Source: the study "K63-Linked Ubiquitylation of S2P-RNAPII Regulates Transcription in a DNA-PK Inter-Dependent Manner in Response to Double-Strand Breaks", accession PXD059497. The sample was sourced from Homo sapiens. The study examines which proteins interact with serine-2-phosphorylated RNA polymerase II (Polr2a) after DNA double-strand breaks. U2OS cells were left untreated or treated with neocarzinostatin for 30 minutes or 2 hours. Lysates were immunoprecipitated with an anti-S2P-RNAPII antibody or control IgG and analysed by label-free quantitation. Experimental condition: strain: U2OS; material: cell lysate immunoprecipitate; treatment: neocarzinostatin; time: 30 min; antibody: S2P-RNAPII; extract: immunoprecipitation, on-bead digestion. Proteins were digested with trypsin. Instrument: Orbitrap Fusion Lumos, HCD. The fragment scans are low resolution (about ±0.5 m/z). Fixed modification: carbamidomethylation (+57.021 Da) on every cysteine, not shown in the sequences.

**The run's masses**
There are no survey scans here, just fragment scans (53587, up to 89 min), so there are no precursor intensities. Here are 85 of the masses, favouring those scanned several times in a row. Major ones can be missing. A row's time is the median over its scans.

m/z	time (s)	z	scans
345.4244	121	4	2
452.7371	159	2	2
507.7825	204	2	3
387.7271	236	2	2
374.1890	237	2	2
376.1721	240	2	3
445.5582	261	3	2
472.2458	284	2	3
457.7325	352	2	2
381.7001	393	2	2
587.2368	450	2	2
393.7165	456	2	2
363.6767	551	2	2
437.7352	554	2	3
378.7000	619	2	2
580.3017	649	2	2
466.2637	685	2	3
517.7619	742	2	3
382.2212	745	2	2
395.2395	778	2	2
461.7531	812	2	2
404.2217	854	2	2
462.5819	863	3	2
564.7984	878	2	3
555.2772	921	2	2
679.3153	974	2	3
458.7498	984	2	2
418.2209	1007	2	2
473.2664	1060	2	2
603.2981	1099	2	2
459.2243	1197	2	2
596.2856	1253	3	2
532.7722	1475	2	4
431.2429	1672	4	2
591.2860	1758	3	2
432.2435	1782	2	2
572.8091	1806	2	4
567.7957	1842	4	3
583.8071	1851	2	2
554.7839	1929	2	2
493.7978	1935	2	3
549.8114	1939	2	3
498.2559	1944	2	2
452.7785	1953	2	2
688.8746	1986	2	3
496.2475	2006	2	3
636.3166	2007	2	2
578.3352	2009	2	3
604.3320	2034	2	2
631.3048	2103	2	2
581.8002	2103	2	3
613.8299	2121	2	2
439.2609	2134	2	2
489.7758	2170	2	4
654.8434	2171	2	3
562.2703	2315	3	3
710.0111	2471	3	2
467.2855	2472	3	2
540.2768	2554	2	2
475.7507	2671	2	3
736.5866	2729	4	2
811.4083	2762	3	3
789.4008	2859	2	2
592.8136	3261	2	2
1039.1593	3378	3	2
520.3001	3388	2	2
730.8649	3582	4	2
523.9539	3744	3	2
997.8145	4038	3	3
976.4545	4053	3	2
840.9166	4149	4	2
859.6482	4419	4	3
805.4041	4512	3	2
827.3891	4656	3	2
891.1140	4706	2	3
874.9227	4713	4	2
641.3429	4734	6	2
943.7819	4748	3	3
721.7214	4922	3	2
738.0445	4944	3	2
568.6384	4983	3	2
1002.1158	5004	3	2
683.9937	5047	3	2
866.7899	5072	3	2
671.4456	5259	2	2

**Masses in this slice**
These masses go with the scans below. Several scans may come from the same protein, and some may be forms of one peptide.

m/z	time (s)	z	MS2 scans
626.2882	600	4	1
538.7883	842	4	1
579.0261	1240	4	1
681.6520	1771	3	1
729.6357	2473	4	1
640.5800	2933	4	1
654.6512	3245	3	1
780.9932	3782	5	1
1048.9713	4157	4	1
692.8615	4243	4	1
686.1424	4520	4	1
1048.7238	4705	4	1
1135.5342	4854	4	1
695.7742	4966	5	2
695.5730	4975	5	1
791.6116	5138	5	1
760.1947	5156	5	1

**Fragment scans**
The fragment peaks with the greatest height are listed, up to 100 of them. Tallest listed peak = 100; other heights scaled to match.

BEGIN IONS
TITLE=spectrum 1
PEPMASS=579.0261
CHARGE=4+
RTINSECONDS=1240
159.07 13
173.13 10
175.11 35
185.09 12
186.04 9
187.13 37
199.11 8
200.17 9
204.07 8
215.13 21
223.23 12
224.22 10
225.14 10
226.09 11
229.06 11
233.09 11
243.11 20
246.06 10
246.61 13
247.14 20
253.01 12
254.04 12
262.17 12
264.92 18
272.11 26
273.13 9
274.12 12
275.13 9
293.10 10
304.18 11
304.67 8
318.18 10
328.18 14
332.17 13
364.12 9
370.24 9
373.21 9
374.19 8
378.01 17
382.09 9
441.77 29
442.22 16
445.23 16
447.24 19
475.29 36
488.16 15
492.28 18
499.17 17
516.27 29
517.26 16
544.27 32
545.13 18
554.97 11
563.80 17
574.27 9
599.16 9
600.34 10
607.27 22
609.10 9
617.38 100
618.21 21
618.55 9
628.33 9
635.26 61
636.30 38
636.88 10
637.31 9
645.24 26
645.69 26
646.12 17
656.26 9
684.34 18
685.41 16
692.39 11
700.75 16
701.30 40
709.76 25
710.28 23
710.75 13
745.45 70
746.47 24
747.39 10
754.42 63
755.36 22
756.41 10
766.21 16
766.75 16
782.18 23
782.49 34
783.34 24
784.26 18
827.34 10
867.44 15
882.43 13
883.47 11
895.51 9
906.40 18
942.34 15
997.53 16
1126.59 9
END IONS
Peak annotations: y1 (175.11) | y3 (374.19) | y4 (445.23) | y5 (516.27) | y6 (617.38) | y7 (745.45) | y8 (882.43) | y9 (997.53) | y10 (1126.59) | y10++ (563.80) | y11++ (645.24) | y12++ (709.76) | b3 (328.18) | b4 (475.29) | b5 (635.26) | b5++ (318.18) | b6 (782.49) | b7 (895.51) | a7 (867.44) | y6-NH3 or b14+++ (600.34) | y7 isotope (746.47)
First choice: NRGFCFLEYEDHKTAAQAR
Match confidence: 99%
From: Heterogeneous nuclear ribonucleoprotein Q (SYNCRIP, O60506)

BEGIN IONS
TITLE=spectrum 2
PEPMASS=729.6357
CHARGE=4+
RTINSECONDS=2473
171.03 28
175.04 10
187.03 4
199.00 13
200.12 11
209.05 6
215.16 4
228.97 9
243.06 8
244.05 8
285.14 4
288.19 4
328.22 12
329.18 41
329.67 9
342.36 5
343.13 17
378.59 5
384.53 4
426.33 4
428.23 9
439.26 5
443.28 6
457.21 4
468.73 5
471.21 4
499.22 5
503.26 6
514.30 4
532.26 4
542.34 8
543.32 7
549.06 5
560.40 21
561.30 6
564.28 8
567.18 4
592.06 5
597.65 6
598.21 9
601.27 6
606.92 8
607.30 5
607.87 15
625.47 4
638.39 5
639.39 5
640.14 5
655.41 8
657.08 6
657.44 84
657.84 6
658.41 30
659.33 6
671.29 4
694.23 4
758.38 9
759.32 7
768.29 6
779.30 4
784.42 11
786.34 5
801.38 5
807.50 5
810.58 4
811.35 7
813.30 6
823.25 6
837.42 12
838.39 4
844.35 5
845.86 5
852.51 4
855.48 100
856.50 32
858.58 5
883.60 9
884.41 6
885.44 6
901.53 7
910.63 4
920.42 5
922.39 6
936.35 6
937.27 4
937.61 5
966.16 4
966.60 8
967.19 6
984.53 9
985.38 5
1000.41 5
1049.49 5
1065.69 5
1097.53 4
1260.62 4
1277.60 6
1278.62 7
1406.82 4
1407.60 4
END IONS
Peak annotations: y1 (175.04) | y2 (288.19) | y4 (503.26) | y5 (560.40) | y6 (657.44) | y6++ (329.18) | y7 (758.38) | y8 (855.48) | y8++ (428.23) | y9 (984.53) | y10 (1097.53) | b3 (328.22) | b4 (443.28) | b6 (655.41) | b7 (784.42) | b8 (883.60) | y6-H2O (639.39) | b6-NH3 (638.39) | y5 isotope (561.30) | y8 isotope (856.50) | b8 isotope (884.41) | y9 isotope (985.38)
First choice: AKQDVIEVIEKAHNNELEPTPGNTLR
Match confidence: 99%
From: DNA-directed RNA polymerase II subunit RPB1 (POLR2A, P24928)

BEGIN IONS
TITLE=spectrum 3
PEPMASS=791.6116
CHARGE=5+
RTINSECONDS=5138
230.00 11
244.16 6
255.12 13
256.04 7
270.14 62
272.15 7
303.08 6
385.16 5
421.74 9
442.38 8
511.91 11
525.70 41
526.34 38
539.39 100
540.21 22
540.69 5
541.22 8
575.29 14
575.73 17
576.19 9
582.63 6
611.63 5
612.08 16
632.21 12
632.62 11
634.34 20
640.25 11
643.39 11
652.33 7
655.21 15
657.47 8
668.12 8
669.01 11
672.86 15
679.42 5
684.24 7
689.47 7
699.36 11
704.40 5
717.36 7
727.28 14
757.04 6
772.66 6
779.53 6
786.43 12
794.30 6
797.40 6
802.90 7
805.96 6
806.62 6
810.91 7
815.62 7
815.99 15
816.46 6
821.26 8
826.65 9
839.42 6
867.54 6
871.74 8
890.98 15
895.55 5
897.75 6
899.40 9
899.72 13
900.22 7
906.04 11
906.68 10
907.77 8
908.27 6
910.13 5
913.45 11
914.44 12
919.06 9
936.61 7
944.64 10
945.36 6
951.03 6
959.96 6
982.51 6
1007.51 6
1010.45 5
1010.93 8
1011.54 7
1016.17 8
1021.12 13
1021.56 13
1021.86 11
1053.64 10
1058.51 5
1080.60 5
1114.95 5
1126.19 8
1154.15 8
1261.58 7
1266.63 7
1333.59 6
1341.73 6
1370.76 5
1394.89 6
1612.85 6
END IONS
Peak annotations: y2 (272.15) | y3 (385.16) | y4 (442.38) | y5 (539.39) | y5++ (270.14) | y6 (652.33) | y8 (895.55) | y9 (1010.45) | y12 (1341.73) | b5 (643.39) | b8++ (421.74) | b9 (913.45) | b10++ (525.70) | b11++ (575.73) | b12++ (632.21) | b13 (1333.59) | b18+++ (640.25) | b19++ (1016.17) | y2-NH3 (255.12) | y6-H2O or b18-H2O+++ (634.34) | y5 isotope (540.21)
First choice: RNEQN(+0.98)GAAAHVIAEDVKLLQFHVATMVDNELPGLPR
Match confidence: 75%
Close rivals: RN(+0.98)EQNGAAAHVIAEDVKLLQFHVATMVDNELPGLPR 15%; RNEQ(+0.98)NGAAAHVIAEDVKLLQFHVATMVDNELPGLPR 5%
From: DNA-directed RNA polymerase II subunit RPB1 (POLR2A, P24928)

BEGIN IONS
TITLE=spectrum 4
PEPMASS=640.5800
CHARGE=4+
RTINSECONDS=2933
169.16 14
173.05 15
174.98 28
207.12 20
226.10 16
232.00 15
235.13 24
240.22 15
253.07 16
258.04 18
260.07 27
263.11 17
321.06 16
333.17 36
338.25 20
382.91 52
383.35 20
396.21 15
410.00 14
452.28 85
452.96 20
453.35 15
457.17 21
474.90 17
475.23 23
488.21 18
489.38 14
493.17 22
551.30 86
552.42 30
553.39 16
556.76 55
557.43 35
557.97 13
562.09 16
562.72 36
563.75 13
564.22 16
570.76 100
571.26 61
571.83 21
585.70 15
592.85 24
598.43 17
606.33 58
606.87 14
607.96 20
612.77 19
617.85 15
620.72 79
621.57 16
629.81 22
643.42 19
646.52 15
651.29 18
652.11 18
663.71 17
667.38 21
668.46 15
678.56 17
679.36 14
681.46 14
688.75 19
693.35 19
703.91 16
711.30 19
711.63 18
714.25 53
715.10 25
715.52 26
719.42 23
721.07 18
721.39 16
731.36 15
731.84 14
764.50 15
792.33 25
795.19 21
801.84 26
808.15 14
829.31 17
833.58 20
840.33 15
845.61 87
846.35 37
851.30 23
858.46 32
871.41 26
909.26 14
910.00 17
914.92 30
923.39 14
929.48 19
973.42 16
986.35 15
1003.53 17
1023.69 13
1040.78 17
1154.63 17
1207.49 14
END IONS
Peak annotations: y1 (174.98) | y2 (338.25) | y3 (452.28) | y4 (551.30) | y5 (714.25) | y7 (858.46) | y8 (973.42) | y10 (1207.49) | b5 (598.43) | b8 (1003.53) | b9++ (570.76) | b10++ (620.72) | b7 or y7-H2O (840.33) | y4 isotope (552.42) | y5 isotope (715.10)
First choice: KALERELYHVISFDGSYVNYR
Match confidence: 99%
From: DNA-directed RNA polymerase II subunit RPB1 (POLR2A, P24928)

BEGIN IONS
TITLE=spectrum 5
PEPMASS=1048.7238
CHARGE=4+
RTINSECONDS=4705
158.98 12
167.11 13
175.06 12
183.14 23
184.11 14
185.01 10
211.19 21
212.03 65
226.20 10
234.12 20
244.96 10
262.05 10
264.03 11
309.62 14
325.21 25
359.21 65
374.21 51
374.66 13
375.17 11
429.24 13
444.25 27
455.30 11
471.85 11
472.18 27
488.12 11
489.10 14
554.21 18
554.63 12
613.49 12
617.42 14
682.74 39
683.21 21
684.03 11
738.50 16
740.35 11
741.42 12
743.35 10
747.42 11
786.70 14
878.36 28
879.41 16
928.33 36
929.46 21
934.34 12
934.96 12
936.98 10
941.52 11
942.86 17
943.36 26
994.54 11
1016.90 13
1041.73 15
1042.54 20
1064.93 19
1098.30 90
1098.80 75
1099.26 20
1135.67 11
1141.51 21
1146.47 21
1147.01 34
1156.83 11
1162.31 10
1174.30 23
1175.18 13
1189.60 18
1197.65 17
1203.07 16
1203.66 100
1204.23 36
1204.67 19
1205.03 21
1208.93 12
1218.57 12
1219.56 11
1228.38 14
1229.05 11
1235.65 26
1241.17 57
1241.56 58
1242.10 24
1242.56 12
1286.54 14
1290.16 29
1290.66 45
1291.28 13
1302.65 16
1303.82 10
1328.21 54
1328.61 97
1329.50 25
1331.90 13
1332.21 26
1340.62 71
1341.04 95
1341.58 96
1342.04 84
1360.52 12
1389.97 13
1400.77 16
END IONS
Peak annotations: y1 (175.06) | y4 (489.10) | y6 (747.42) | y6++ (374.21) | y10 (1235.65) | y11++ (682.74) | y17++ (1064.93) | y18++ (1146.47) | y19++ (1228.38) | y21++ (1341.04) | y26+++ (1098.30) | y29+++ (1203.66) | y30+++ (1241.17) | y32+++ (1328.21) | b2 (211.19) | b3 (325.21) | b4 (472.18) | a2 (183.14)
First choice: LPNFLSVEPRPFDPQYYEDEFEDEEMLDEEGRTR
Match confidence: 99%
From: RNA polymerase-associated protein LEO1 (LEO1, Q8WVC0)

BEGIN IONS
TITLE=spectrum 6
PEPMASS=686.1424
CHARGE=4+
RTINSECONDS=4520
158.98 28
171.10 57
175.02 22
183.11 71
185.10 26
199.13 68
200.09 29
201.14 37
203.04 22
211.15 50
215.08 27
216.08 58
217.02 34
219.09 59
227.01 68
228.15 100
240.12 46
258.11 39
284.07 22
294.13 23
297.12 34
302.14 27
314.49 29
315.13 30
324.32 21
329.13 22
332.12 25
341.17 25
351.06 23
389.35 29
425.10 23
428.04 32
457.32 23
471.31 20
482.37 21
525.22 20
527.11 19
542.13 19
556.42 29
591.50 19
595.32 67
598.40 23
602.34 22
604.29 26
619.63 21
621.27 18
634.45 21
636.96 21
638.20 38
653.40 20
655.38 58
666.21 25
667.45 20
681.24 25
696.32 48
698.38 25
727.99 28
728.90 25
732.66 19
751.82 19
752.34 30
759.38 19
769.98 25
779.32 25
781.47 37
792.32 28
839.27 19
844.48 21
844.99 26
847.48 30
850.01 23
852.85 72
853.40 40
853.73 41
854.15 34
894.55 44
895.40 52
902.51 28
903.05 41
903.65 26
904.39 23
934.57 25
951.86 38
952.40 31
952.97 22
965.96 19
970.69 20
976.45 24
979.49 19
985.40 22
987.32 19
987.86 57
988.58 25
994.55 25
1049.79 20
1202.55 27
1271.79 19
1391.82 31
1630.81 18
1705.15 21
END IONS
Peak annotations: y2 (294.13) | y3 (351.06) | y5 (595.32) | y9 (1049.79) | y12 (1391.82) | y12++ (696.32) | y15++ (852.85) | y16++ (902.51) | y16+++ (602.34) | y17++ (951.86) | y18++ (987.86) | b2 (228.15) | b3 (341.17) | b4 (428.04) | b5 (556.42) | b6 (655.38) | b2-NH3 (211.15)
First choice: INISQVIAVVGQQNVEGKRIPFGFK
Match confidence: 99%
From: DNA-directed RNA polymerase II subunit RPB1 (POLR2A, P24928)

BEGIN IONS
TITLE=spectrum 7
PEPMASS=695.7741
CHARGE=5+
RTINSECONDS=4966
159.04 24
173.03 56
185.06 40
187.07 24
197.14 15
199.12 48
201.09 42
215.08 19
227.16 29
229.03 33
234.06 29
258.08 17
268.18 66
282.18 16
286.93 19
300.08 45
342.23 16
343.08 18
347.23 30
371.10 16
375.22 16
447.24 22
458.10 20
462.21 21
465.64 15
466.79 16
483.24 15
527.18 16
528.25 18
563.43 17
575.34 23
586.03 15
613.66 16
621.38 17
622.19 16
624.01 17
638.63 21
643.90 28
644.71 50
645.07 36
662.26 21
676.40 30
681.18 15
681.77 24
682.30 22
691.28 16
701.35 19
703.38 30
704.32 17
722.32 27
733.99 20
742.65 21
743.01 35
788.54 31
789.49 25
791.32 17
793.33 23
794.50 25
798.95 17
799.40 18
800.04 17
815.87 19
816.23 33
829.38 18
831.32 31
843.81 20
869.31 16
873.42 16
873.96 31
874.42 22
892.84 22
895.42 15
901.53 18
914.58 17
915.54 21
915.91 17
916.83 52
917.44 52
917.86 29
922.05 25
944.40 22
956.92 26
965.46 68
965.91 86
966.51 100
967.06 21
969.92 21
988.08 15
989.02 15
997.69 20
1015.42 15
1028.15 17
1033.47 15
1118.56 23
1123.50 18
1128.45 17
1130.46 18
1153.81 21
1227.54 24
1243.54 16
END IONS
Peak annotations: y2 (234.06) | y3 (347.23) | y4 (462.21) | y5 (575.34) | y6 (703.38) | y8 (915.54) | y15++ (873.96) | y16++ (916.83) | y17++ (965.91) | y20++ (1123.50) | y22++ (1243.54) | b2 (173.03) | b8 (874.42) | a3 (258.08) | y6 isotope (704.32)
First choice: ATILDLSCNKLTTLPSDFCGLTHLVKLDLSK via the M+1 peak
Match confidence: 99%
From: Leucine-rich repeat-containing protein 59 (LRRC59, Q96AG4)

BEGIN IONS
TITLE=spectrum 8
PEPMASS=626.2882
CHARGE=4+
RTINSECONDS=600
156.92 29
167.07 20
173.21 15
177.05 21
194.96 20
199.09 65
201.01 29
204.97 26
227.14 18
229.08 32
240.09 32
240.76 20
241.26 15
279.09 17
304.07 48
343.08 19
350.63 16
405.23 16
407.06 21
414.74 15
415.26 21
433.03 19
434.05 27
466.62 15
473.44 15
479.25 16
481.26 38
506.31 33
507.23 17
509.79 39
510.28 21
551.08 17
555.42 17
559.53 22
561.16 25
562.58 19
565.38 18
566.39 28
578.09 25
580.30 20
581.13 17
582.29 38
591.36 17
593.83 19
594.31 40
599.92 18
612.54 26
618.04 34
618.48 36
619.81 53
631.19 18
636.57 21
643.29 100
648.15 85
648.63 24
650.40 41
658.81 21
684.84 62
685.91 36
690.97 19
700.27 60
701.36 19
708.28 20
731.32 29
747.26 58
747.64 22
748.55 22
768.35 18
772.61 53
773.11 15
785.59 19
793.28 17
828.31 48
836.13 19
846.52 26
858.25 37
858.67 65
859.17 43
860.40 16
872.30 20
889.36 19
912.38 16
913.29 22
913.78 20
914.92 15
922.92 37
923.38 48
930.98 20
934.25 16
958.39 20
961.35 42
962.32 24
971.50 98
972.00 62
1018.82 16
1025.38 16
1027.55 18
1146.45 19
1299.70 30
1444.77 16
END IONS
Peak annotations: y5 (506.31) | y6 (643.29) | y7 (700.27) | y7++ (350.63) | y8 (828.31) | y8++ (414.74) | y9++ (479.25) | y11++ (593.83) | y12 (1299.70) | y12++ (650.40) | y12+++ (434.05) | y13++ (708.28) | y14++ (772.61) | y16++ (858.67) | y17++ (923.38) | y18++ (971.50) | y18+++ (648.15) | b2 (204.97) | b3 (304.07) | b4 (433.03) | b5 (561.16) | b12++ (658.81) | b19++ (1027.55) | a2 (177.05) | y7 isotope (701.36)
First choice: FGVEQPEGDEDLTKEKGHGGCGR
Match confidence: 99%
From: DNA-directed RNA polymerase II subunit RPB1 (POLR2A, P24928)

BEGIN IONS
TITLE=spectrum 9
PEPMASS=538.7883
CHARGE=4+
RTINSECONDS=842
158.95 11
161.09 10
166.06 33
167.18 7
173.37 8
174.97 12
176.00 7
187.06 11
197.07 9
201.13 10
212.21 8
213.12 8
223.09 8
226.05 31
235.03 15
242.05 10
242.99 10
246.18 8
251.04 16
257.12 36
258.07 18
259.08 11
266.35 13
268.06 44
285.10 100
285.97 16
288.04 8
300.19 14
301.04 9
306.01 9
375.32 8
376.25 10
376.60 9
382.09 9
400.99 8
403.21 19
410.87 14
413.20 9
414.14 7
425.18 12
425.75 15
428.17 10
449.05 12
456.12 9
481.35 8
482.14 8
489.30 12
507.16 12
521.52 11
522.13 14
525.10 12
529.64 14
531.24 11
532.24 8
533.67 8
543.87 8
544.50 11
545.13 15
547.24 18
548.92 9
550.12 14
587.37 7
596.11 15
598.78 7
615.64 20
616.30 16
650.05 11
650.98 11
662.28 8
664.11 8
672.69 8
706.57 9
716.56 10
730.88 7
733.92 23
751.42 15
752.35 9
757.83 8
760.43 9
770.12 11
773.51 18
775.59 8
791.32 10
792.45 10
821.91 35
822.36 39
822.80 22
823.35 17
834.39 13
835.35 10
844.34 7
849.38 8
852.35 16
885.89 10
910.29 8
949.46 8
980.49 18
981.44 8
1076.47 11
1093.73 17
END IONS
Peak annotations: y3 (403.21) | y4 (531.24) | y6 (751.42) | y7 (852.35) | y8 (980.49) | y9++ (547.24) | y11++ (672.69) | y13++ (773.51) | y14++ (822.36) | y15++ (885.89) | b2 (285.10) | b3 (382.09) | b11++ (650.98) | y7-H2O (834.39) | b7-H2O (791.32) | a2 (257.12) | y6 isotope (752.35) | y8 isotope (981.44)
First choice: FHPKPSDLHLQTGYKVER
Match confidence: 99%
From: DNA-directed RNA polymerase II subunit RPB1 (POLR2A, P24928)

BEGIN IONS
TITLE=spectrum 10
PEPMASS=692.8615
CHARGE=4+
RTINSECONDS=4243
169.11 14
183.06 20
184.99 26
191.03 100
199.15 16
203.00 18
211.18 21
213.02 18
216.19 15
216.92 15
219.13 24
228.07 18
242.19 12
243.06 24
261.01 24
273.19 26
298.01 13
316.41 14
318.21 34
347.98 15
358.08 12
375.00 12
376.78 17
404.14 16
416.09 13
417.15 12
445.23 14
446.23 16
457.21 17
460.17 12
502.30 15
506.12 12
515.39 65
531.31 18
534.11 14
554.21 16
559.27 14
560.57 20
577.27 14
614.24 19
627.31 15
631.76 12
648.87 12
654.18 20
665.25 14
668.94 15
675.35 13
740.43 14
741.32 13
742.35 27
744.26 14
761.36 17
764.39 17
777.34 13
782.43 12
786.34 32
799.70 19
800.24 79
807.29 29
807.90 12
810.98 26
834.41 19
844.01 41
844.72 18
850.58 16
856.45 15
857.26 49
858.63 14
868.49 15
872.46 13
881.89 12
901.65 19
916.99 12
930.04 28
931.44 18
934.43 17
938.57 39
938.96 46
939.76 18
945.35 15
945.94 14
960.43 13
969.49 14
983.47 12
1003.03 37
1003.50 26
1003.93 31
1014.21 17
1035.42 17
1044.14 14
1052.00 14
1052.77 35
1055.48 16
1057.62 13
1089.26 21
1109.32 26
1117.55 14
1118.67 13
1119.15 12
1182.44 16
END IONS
Peak annotations: y4 (515.39) | y5 (614.24) | y6 (742.35) | y8 (969.49) | y15++ (857.26) | y16++ (938.96) | y17++ (1003.03) | y19++ (1117.55) | b2 (219.13) | b5 (534.11) | b6 (665.25) | b7 (764.39) | b9 (1055.48) | a2 (191.03) | y14++ or b14++ (799.70) | y7 or b15++ (856.45)
First choice: SMESVMVKYDATVRNSINQVVQLR via the M+1 peak
Match confidence: 98%
From: DNA-directed RNA polymerase II subunit RPB1 (POLR2A, P24928)

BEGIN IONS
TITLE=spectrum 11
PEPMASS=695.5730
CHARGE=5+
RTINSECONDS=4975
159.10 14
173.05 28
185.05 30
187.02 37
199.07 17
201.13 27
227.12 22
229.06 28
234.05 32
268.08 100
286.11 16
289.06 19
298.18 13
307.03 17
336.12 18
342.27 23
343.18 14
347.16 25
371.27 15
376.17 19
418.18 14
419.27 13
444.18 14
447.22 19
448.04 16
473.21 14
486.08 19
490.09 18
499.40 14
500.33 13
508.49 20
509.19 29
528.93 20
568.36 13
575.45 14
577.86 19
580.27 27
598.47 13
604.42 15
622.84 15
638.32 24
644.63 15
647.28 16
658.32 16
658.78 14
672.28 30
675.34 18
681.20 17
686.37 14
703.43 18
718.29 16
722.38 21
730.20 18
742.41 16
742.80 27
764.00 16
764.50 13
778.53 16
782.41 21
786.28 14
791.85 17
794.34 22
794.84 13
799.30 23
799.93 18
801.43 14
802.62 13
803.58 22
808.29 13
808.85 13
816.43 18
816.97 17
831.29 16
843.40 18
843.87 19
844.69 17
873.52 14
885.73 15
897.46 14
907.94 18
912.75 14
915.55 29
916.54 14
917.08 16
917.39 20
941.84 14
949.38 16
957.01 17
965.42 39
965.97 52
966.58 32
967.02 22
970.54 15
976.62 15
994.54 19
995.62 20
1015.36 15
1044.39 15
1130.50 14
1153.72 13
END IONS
Peak annotations: y2 (234.05) | y3 (347.16) | y5 (575.45) | y6 (703.43) | y8 (915.55) | y10 (1153.72) | y15++ (873.52) | y16++ (917.08) | y17++ (965.97) | b2 (173.05) | b3 (286.11) | b3-H2O (268.08) | y6-NH3 or a7 (686.37) | y8 isotope (916.54)
First choice: ATILDLSCNKLTTLPSDFCGLTHLVKLDLSK
Match confidence: 98%
From: Leucine-rich repeat-containing protein 59 (LRRC59, Q96AG4)

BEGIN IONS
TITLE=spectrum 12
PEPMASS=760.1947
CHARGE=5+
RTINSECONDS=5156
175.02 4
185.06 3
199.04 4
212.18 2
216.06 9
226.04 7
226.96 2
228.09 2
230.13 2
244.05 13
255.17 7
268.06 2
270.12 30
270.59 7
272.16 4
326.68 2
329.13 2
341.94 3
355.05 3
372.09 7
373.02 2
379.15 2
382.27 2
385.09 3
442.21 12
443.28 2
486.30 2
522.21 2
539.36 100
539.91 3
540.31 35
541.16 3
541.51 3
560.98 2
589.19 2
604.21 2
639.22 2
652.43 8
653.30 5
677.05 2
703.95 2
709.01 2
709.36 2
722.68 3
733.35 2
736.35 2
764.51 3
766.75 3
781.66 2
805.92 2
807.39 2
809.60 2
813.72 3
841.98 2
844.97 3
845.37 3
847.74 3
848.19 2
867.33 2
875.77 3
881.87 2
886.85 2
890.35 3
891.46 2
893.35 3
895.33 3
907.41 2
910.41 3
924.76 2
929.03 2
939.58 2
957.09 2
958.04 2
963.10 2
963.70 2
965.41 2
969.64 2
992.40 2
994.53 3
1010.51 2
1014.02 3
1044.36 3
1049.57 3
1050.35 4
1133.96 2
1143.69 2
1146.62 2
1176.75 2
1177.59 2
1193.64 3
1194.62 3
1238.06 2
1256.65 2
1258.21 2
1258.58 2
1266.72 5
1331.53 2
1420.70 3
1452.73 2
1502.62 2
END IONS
Peak annotations: y1 (175.02) | y2 (272.16) | y4 (442.21) | y5 (539.36) | y5++ (270.12) | y6 (652.43) | y26++ (1452.73) | b2 (244.05) | b3 (372.09) | b9 (893.35) | b14 (1420.70) | b2-H2O (226.04) | b3-NH3 (355.05) | b15-NH3 (1502.62) | a2 (216.06) | b3 isotope (373.02) | y4 isotope (443.28)
First choice: NEQNGAAAHVIAEDVKLLQFHVATMVDNELPGLPR
Match confidence: 99%
From: DNA-directed RNA polymerase II subunit RPB1 (POLR2A, P24928)

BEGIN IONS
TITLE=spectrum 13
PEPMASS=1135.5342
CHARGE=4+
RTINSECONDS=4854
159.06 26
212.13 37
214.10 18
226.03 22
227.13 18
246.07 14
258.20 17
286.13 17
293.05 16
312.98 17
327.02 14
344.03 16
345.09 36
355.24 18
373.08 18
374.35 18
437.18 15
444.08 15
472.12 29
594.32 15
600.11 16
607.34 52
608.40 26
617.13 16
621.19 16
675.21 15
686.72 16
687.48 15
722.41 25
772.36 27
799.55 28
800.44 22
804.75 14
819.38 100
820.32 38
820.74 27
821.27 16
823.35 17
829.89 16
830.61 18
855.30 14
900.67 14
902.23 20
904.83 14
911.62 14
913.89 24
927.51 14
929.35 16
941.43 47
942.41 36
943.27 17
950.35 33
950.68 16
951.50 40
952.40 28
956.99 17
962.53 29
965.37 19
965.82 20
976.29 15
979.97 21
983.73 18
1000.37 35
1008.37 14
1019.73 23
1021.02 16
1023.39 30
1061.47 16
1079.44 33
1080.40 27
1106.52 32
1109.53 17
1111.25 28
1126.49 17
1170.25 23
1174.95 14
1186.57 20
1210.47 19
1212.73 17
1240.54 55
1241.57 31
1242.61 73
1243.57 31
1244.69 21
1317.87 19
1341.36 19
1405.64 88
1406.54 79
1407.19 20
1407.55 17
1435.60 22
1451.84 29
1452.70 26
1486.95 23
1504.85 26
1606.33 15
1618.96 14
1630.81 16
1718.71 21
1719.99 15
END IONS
Peak annotations: y2 (246.07) | y3 (345.09) | y5 (607.34) | y6 (722.41) | y7 (819.38) | y8 (950.35) | y9 (1079.44) | y10 (1242.61) | y11 (1405.64) | y12 (1504.85) | b7++ (344.03) | b8 (799.55) | b9 (962.53) | b11 (1240.54) | y9-H2O (1061.47) | b13 or b26-H2O++ (1451.84) | immonium W (159.06) | y5 isotope (608.40) | y7 isotope (820.32) | y9 isotope (1080.40) | b11 isotope (1241.57) | y10 isotope (1243.57) | y11 isotope (1406.54)
First choice: KVTANTAIYYDPNPQSTVVAEDQEWVNVYYEMPDFDVAR via the M+1 peak
Match confidence: 85%
From: DNA-directed RNA polymerase II subunit RPB1 (POLR2A, P24928)

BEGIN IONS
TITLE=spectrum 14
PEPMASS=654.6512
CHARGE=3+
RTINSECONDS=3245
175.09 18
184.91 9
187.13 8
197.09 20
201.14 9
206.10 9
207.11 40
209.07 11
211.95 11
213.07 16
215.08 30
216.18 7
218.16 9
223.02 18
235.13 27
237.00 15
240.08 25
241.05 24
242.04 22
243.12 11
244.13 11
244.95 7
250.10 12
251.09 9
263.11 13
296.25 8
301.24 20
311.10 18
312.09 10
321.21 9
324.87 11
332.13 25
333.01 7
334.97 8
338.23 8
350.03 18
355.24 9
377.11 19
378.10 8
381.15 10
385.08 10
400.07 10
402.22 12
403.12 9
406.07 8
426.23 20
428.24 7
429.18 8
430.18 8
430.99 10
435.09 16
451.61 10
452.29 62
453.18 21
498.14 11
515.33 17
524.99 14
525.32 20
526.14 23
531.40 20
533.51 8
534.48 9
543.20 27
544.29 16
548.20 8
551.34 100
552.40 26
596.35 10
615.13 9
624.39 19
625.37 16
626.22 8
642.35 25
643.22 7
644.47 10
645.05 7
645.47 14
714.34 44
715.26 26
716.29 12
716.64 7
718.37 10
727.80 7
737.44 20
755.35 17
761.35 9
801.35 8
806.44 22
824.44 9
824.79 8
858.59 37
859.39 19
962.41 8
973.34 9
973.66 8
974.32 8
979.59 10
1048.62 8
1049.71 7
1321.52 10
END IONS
Compared with scan 4, this peptide measures about 597.36 Da lighter. Recurring here: scan 4's y1, y2, y3, y4, y5 and y7.
Peak annotations: y1 (175.09) | y2 (338.23) | y3 (452.29) | y4 (551.34) | y5 (714.34) | y6 (801.35) | y7 (858.59) | b4 (543.20) | b5 (642.35) | b6 (755.35) | y2-NH3 (321.21) | b4-H2O (525.32) | b6-H2O (737.44) | b7-H2O (824.44) | a4 (515.33) | y3 isotope (453.18) | y4 isotope (552.40) | b5 isotope (643.22) | y5 isotope (715.26)
First choice: ELYHVISFDGSYVNYR
Match confidence: 99%
From: DNA-directed RNA polymerase II subunit RPB1 (POLR2A, P24928)

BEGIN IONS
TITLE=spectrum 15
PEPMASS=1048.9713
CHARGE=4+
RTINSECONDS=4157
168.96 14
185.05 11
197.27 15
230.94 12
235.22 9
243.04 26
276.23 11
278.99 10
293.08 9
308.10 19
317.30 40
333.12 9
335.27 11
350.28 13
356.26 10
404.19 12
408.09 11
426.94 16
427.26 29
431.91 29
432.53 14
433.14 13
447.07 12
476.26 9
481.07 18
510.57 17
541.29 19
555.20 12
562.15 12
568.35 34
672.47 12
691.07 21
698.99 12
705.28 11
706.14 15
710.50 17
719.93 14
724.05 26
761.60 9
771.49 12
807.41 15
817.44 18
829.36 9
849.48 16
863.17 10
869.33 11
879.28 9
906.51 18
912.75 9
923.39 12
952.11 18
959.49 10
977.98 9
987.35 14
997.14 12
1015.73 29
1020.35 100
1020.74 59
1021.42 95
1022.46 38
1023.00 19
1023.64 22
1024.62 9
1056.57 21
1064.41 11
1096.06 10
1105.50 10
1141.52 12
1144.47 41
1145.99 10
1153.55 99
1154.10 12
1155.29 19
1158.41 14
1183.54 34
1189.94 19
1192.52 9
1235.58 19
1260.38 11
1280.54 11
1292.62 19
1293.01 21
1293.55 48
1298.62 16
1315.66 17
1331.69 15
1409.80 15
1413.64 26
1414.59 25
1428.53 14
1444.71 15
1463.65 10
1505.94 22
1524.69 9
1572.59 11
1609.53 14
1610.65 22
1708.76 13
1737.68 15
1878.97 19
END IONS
Peak annotations: y2 (276.23) | b6 (672.47) | b7 (771.49) | b10 (1153.55) | y8-NH3 (959.49) | b3-NH3 (308.10) | b5-NH3 or b10-H2O++ (568.35) | y20++ or b21++ (1292.62) | y13 or b26++ (1609.53)
First choice: LPNFLSVEPRPFDPQYYEDEFEDEEMLDEEGR(+0.98)TR
Match confidence: 35%
From: RNA polymerase-associated protein LEO1 (LEO1, Q8WVC0), if the peptide is right

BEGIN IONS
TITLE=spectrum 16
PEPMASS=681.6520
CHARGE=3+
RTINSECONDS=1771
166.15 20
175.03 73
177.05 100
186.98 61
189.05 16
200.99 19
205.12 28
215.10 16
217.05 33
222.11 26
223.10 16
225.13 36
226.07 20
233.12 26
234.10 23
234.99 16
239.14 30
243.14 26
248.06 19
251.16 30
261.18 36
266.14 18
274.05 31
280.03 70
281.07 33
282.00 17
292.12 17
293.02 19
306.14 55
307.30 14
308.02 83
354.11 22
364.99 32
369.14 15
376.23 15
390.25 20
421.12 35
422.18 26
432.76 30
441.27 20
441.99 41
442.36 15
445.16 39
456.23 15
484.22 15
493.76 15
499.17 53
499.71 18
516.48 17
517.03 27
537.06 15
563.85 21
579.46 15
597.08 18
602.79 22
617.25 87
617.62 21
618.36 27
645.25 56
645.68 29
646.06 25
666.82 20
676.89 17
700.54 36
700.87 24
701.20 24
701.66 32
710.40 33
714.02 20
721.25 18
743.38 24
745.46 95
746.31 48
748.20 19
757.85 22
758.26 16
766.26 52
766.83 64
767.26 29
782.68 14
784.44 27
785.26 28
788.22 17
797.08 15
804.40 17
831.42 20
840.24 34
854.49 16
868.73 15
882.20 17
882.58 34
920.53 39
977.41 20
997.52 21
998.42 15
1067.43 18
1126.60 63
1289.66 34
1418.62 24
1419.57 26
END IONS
Against scan 1, this peptide measures about 270.14 Da lighter. Recurring here: that scan's y5, y6, y7, y8, y9, y10, y10++ and y11++. Shifted by that mass: that scan's b4 to 205.12 (b2 here), b5 to 364.99 (b3 here).
Peak annotations: y1 (175.03) | y4 (445.16) | y5 (516.48) | y6 (617.25) | y7 (745.46) | y8 (882.58) | y8++ (441.99) | y9 (997.52) | y9++ (499.17) | y10 (1126.60) | y10++ (563.85) | y11 (1289.66) | y11++ (645.25) | y12 (1418.62) | y13++ (766.83) | y14++ (840.24) | b2 (205.12) | b3 (364.99) | b11++ (714.02) | a2 (177.05) | a4 (484.22) | y7 isotope (746.31) | y9 isotope (998.42) | y12 isotope (1419.57)
First choice: GFCFLEYEDHKTAAQAR
Match confidence: 99%
From: Heterogeneous nuclear ribonucleoprotein Q (SYNCRIP, O60506)

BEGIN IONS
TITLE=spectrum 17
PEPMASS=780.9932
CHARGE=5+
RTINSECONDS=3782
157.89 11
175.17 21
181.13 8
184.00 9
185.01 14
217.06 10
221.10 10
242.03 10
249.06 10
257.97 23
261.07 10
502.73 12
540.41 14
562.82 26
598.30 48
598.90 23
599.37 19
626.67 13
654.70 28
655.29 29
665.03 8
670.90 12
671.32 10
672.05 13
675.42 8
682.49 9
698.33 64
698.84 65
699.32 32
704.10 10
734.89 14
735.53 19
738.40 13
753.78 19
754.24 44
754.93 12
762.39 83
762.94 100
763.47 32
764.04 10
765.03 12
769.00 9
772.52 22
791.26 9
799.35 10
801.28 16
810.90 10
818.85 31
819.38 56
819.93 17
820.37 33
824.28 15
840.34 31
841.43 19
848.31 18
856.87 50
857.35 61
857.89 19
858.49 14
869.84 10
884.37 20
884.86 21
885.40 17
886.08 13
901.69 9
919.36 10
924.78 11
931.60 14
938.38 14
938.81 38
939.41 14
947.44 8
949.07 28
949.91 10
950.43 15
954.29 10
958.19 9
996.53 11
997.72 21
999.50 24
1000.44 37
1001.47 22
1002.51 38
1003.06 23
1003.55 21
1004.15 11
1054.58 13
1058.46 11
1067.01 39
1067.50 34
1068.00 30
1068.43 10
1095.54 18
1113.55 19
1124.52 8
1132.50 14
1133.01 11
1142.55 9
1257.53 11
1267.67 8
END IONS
Peak annotations: y1 (175.17) | y8 (840.34) | y9 (996.53) | y10 (1124.52) | y11++ (598.30) | y13++ (698.33) | y15++ (818.85) | y16++ (884.37) | y17++ (949.07) | b11++ (670.90) | b12++ (734.89) | b14++ (857.35) | b15++ (938.81) | b16++ (1002.51) | b17++ (1067.01) | b18++ (1132.50) | y8 isotope (841.43)
First choice: KLTLDINERQEQEDYQEMLQSLAQRPAPANTNR via the M+1 peak
Match confidence: 98%
From: Regulator of nonsense transcripts 2 (UPF2, Q9HAU5)

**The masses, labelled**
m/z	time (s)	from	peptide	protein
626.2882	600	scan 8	FGVEQPEGDEDLTKEKGHGGCGR	POLR2A
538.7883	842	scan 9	FHPKPSDLHLQTGYKVER	POLR2A
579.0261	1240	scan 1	NRGFCFLEYEDHKTAAQAR	SYNCRIP
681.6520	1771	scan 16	GFCFLEYEDHKTAAQAR	SYNCRIP
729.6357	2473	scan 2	AKQDVIEVIEKAHNNELEPTPGNTLR	POLR2A
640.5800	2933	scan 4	KALERELYHVISFDGSYVNYR	POLR2A
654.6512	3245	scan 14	ELYHVISFDGSYVNYR	POLR2A
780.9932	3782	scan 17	KLTLDINERQEQEDYQEMLQSLAQRPAPANTNR via the M+1 peak	UPF2
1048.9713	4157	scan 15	LPNFLSVEPRPFDPQYYEDEFEDEEMLDEEGR(+0.98)TR (only a guess)	LEO1, if the peptide is right
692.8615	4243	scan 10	SMESVMVKYDATVRNSINQVVQLR via the M+1 peak	POLR2A
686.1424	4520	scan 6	INISQVIAVVGQQNVEGKRIPFGFK	POLR2A
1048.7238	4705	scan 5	LPNFLSVEPRPFDPQYYEDEFEDEEMLDEEGRTR	LEO1
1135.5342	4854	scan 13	KVTANTAIYYDPNPQSTVVAEDQEWVNVYYEMPDFDVAR via the M+1 peak	POLR2A
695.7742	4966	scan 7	ATILDLSCNKLTTLPSDFCGLTHLVKLDLSK via the M+1 peak	LRRC59
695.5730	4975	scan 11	ATILDLSCNKLTTLPSDFCGLTHLVKLDLSK	LRRC59
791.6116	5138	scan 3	RNEQN(+0.98)GAAAHVIAEDVKLLQFHVATMVDNELPGLPR (site uncertain)	POLR2A
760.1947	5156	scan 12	NEQNGAAAHVIAEDVKLLQFHVATMVDNELPGLPR	POLR2A

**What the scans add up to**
- Scans 1 and 16: 2 peptides of Heterogeneous nuclear ribonucleoprotein Q (SYNCRIP, O60506). These scans cover residues 285-303 of its 623 residues.
- Scans 2, 3, 4, 6, 8, 9, 10, 12, 13 and 14: 10 peptides of DNA-directed RNA polymerase II subunit RPB1 (POLR2A, P24928). These scans cover residues 164-186, 292-327, 431-448, 709-734, 779-803, 867-890, 1168-1206 and 1376-1396 of its 1970 residues.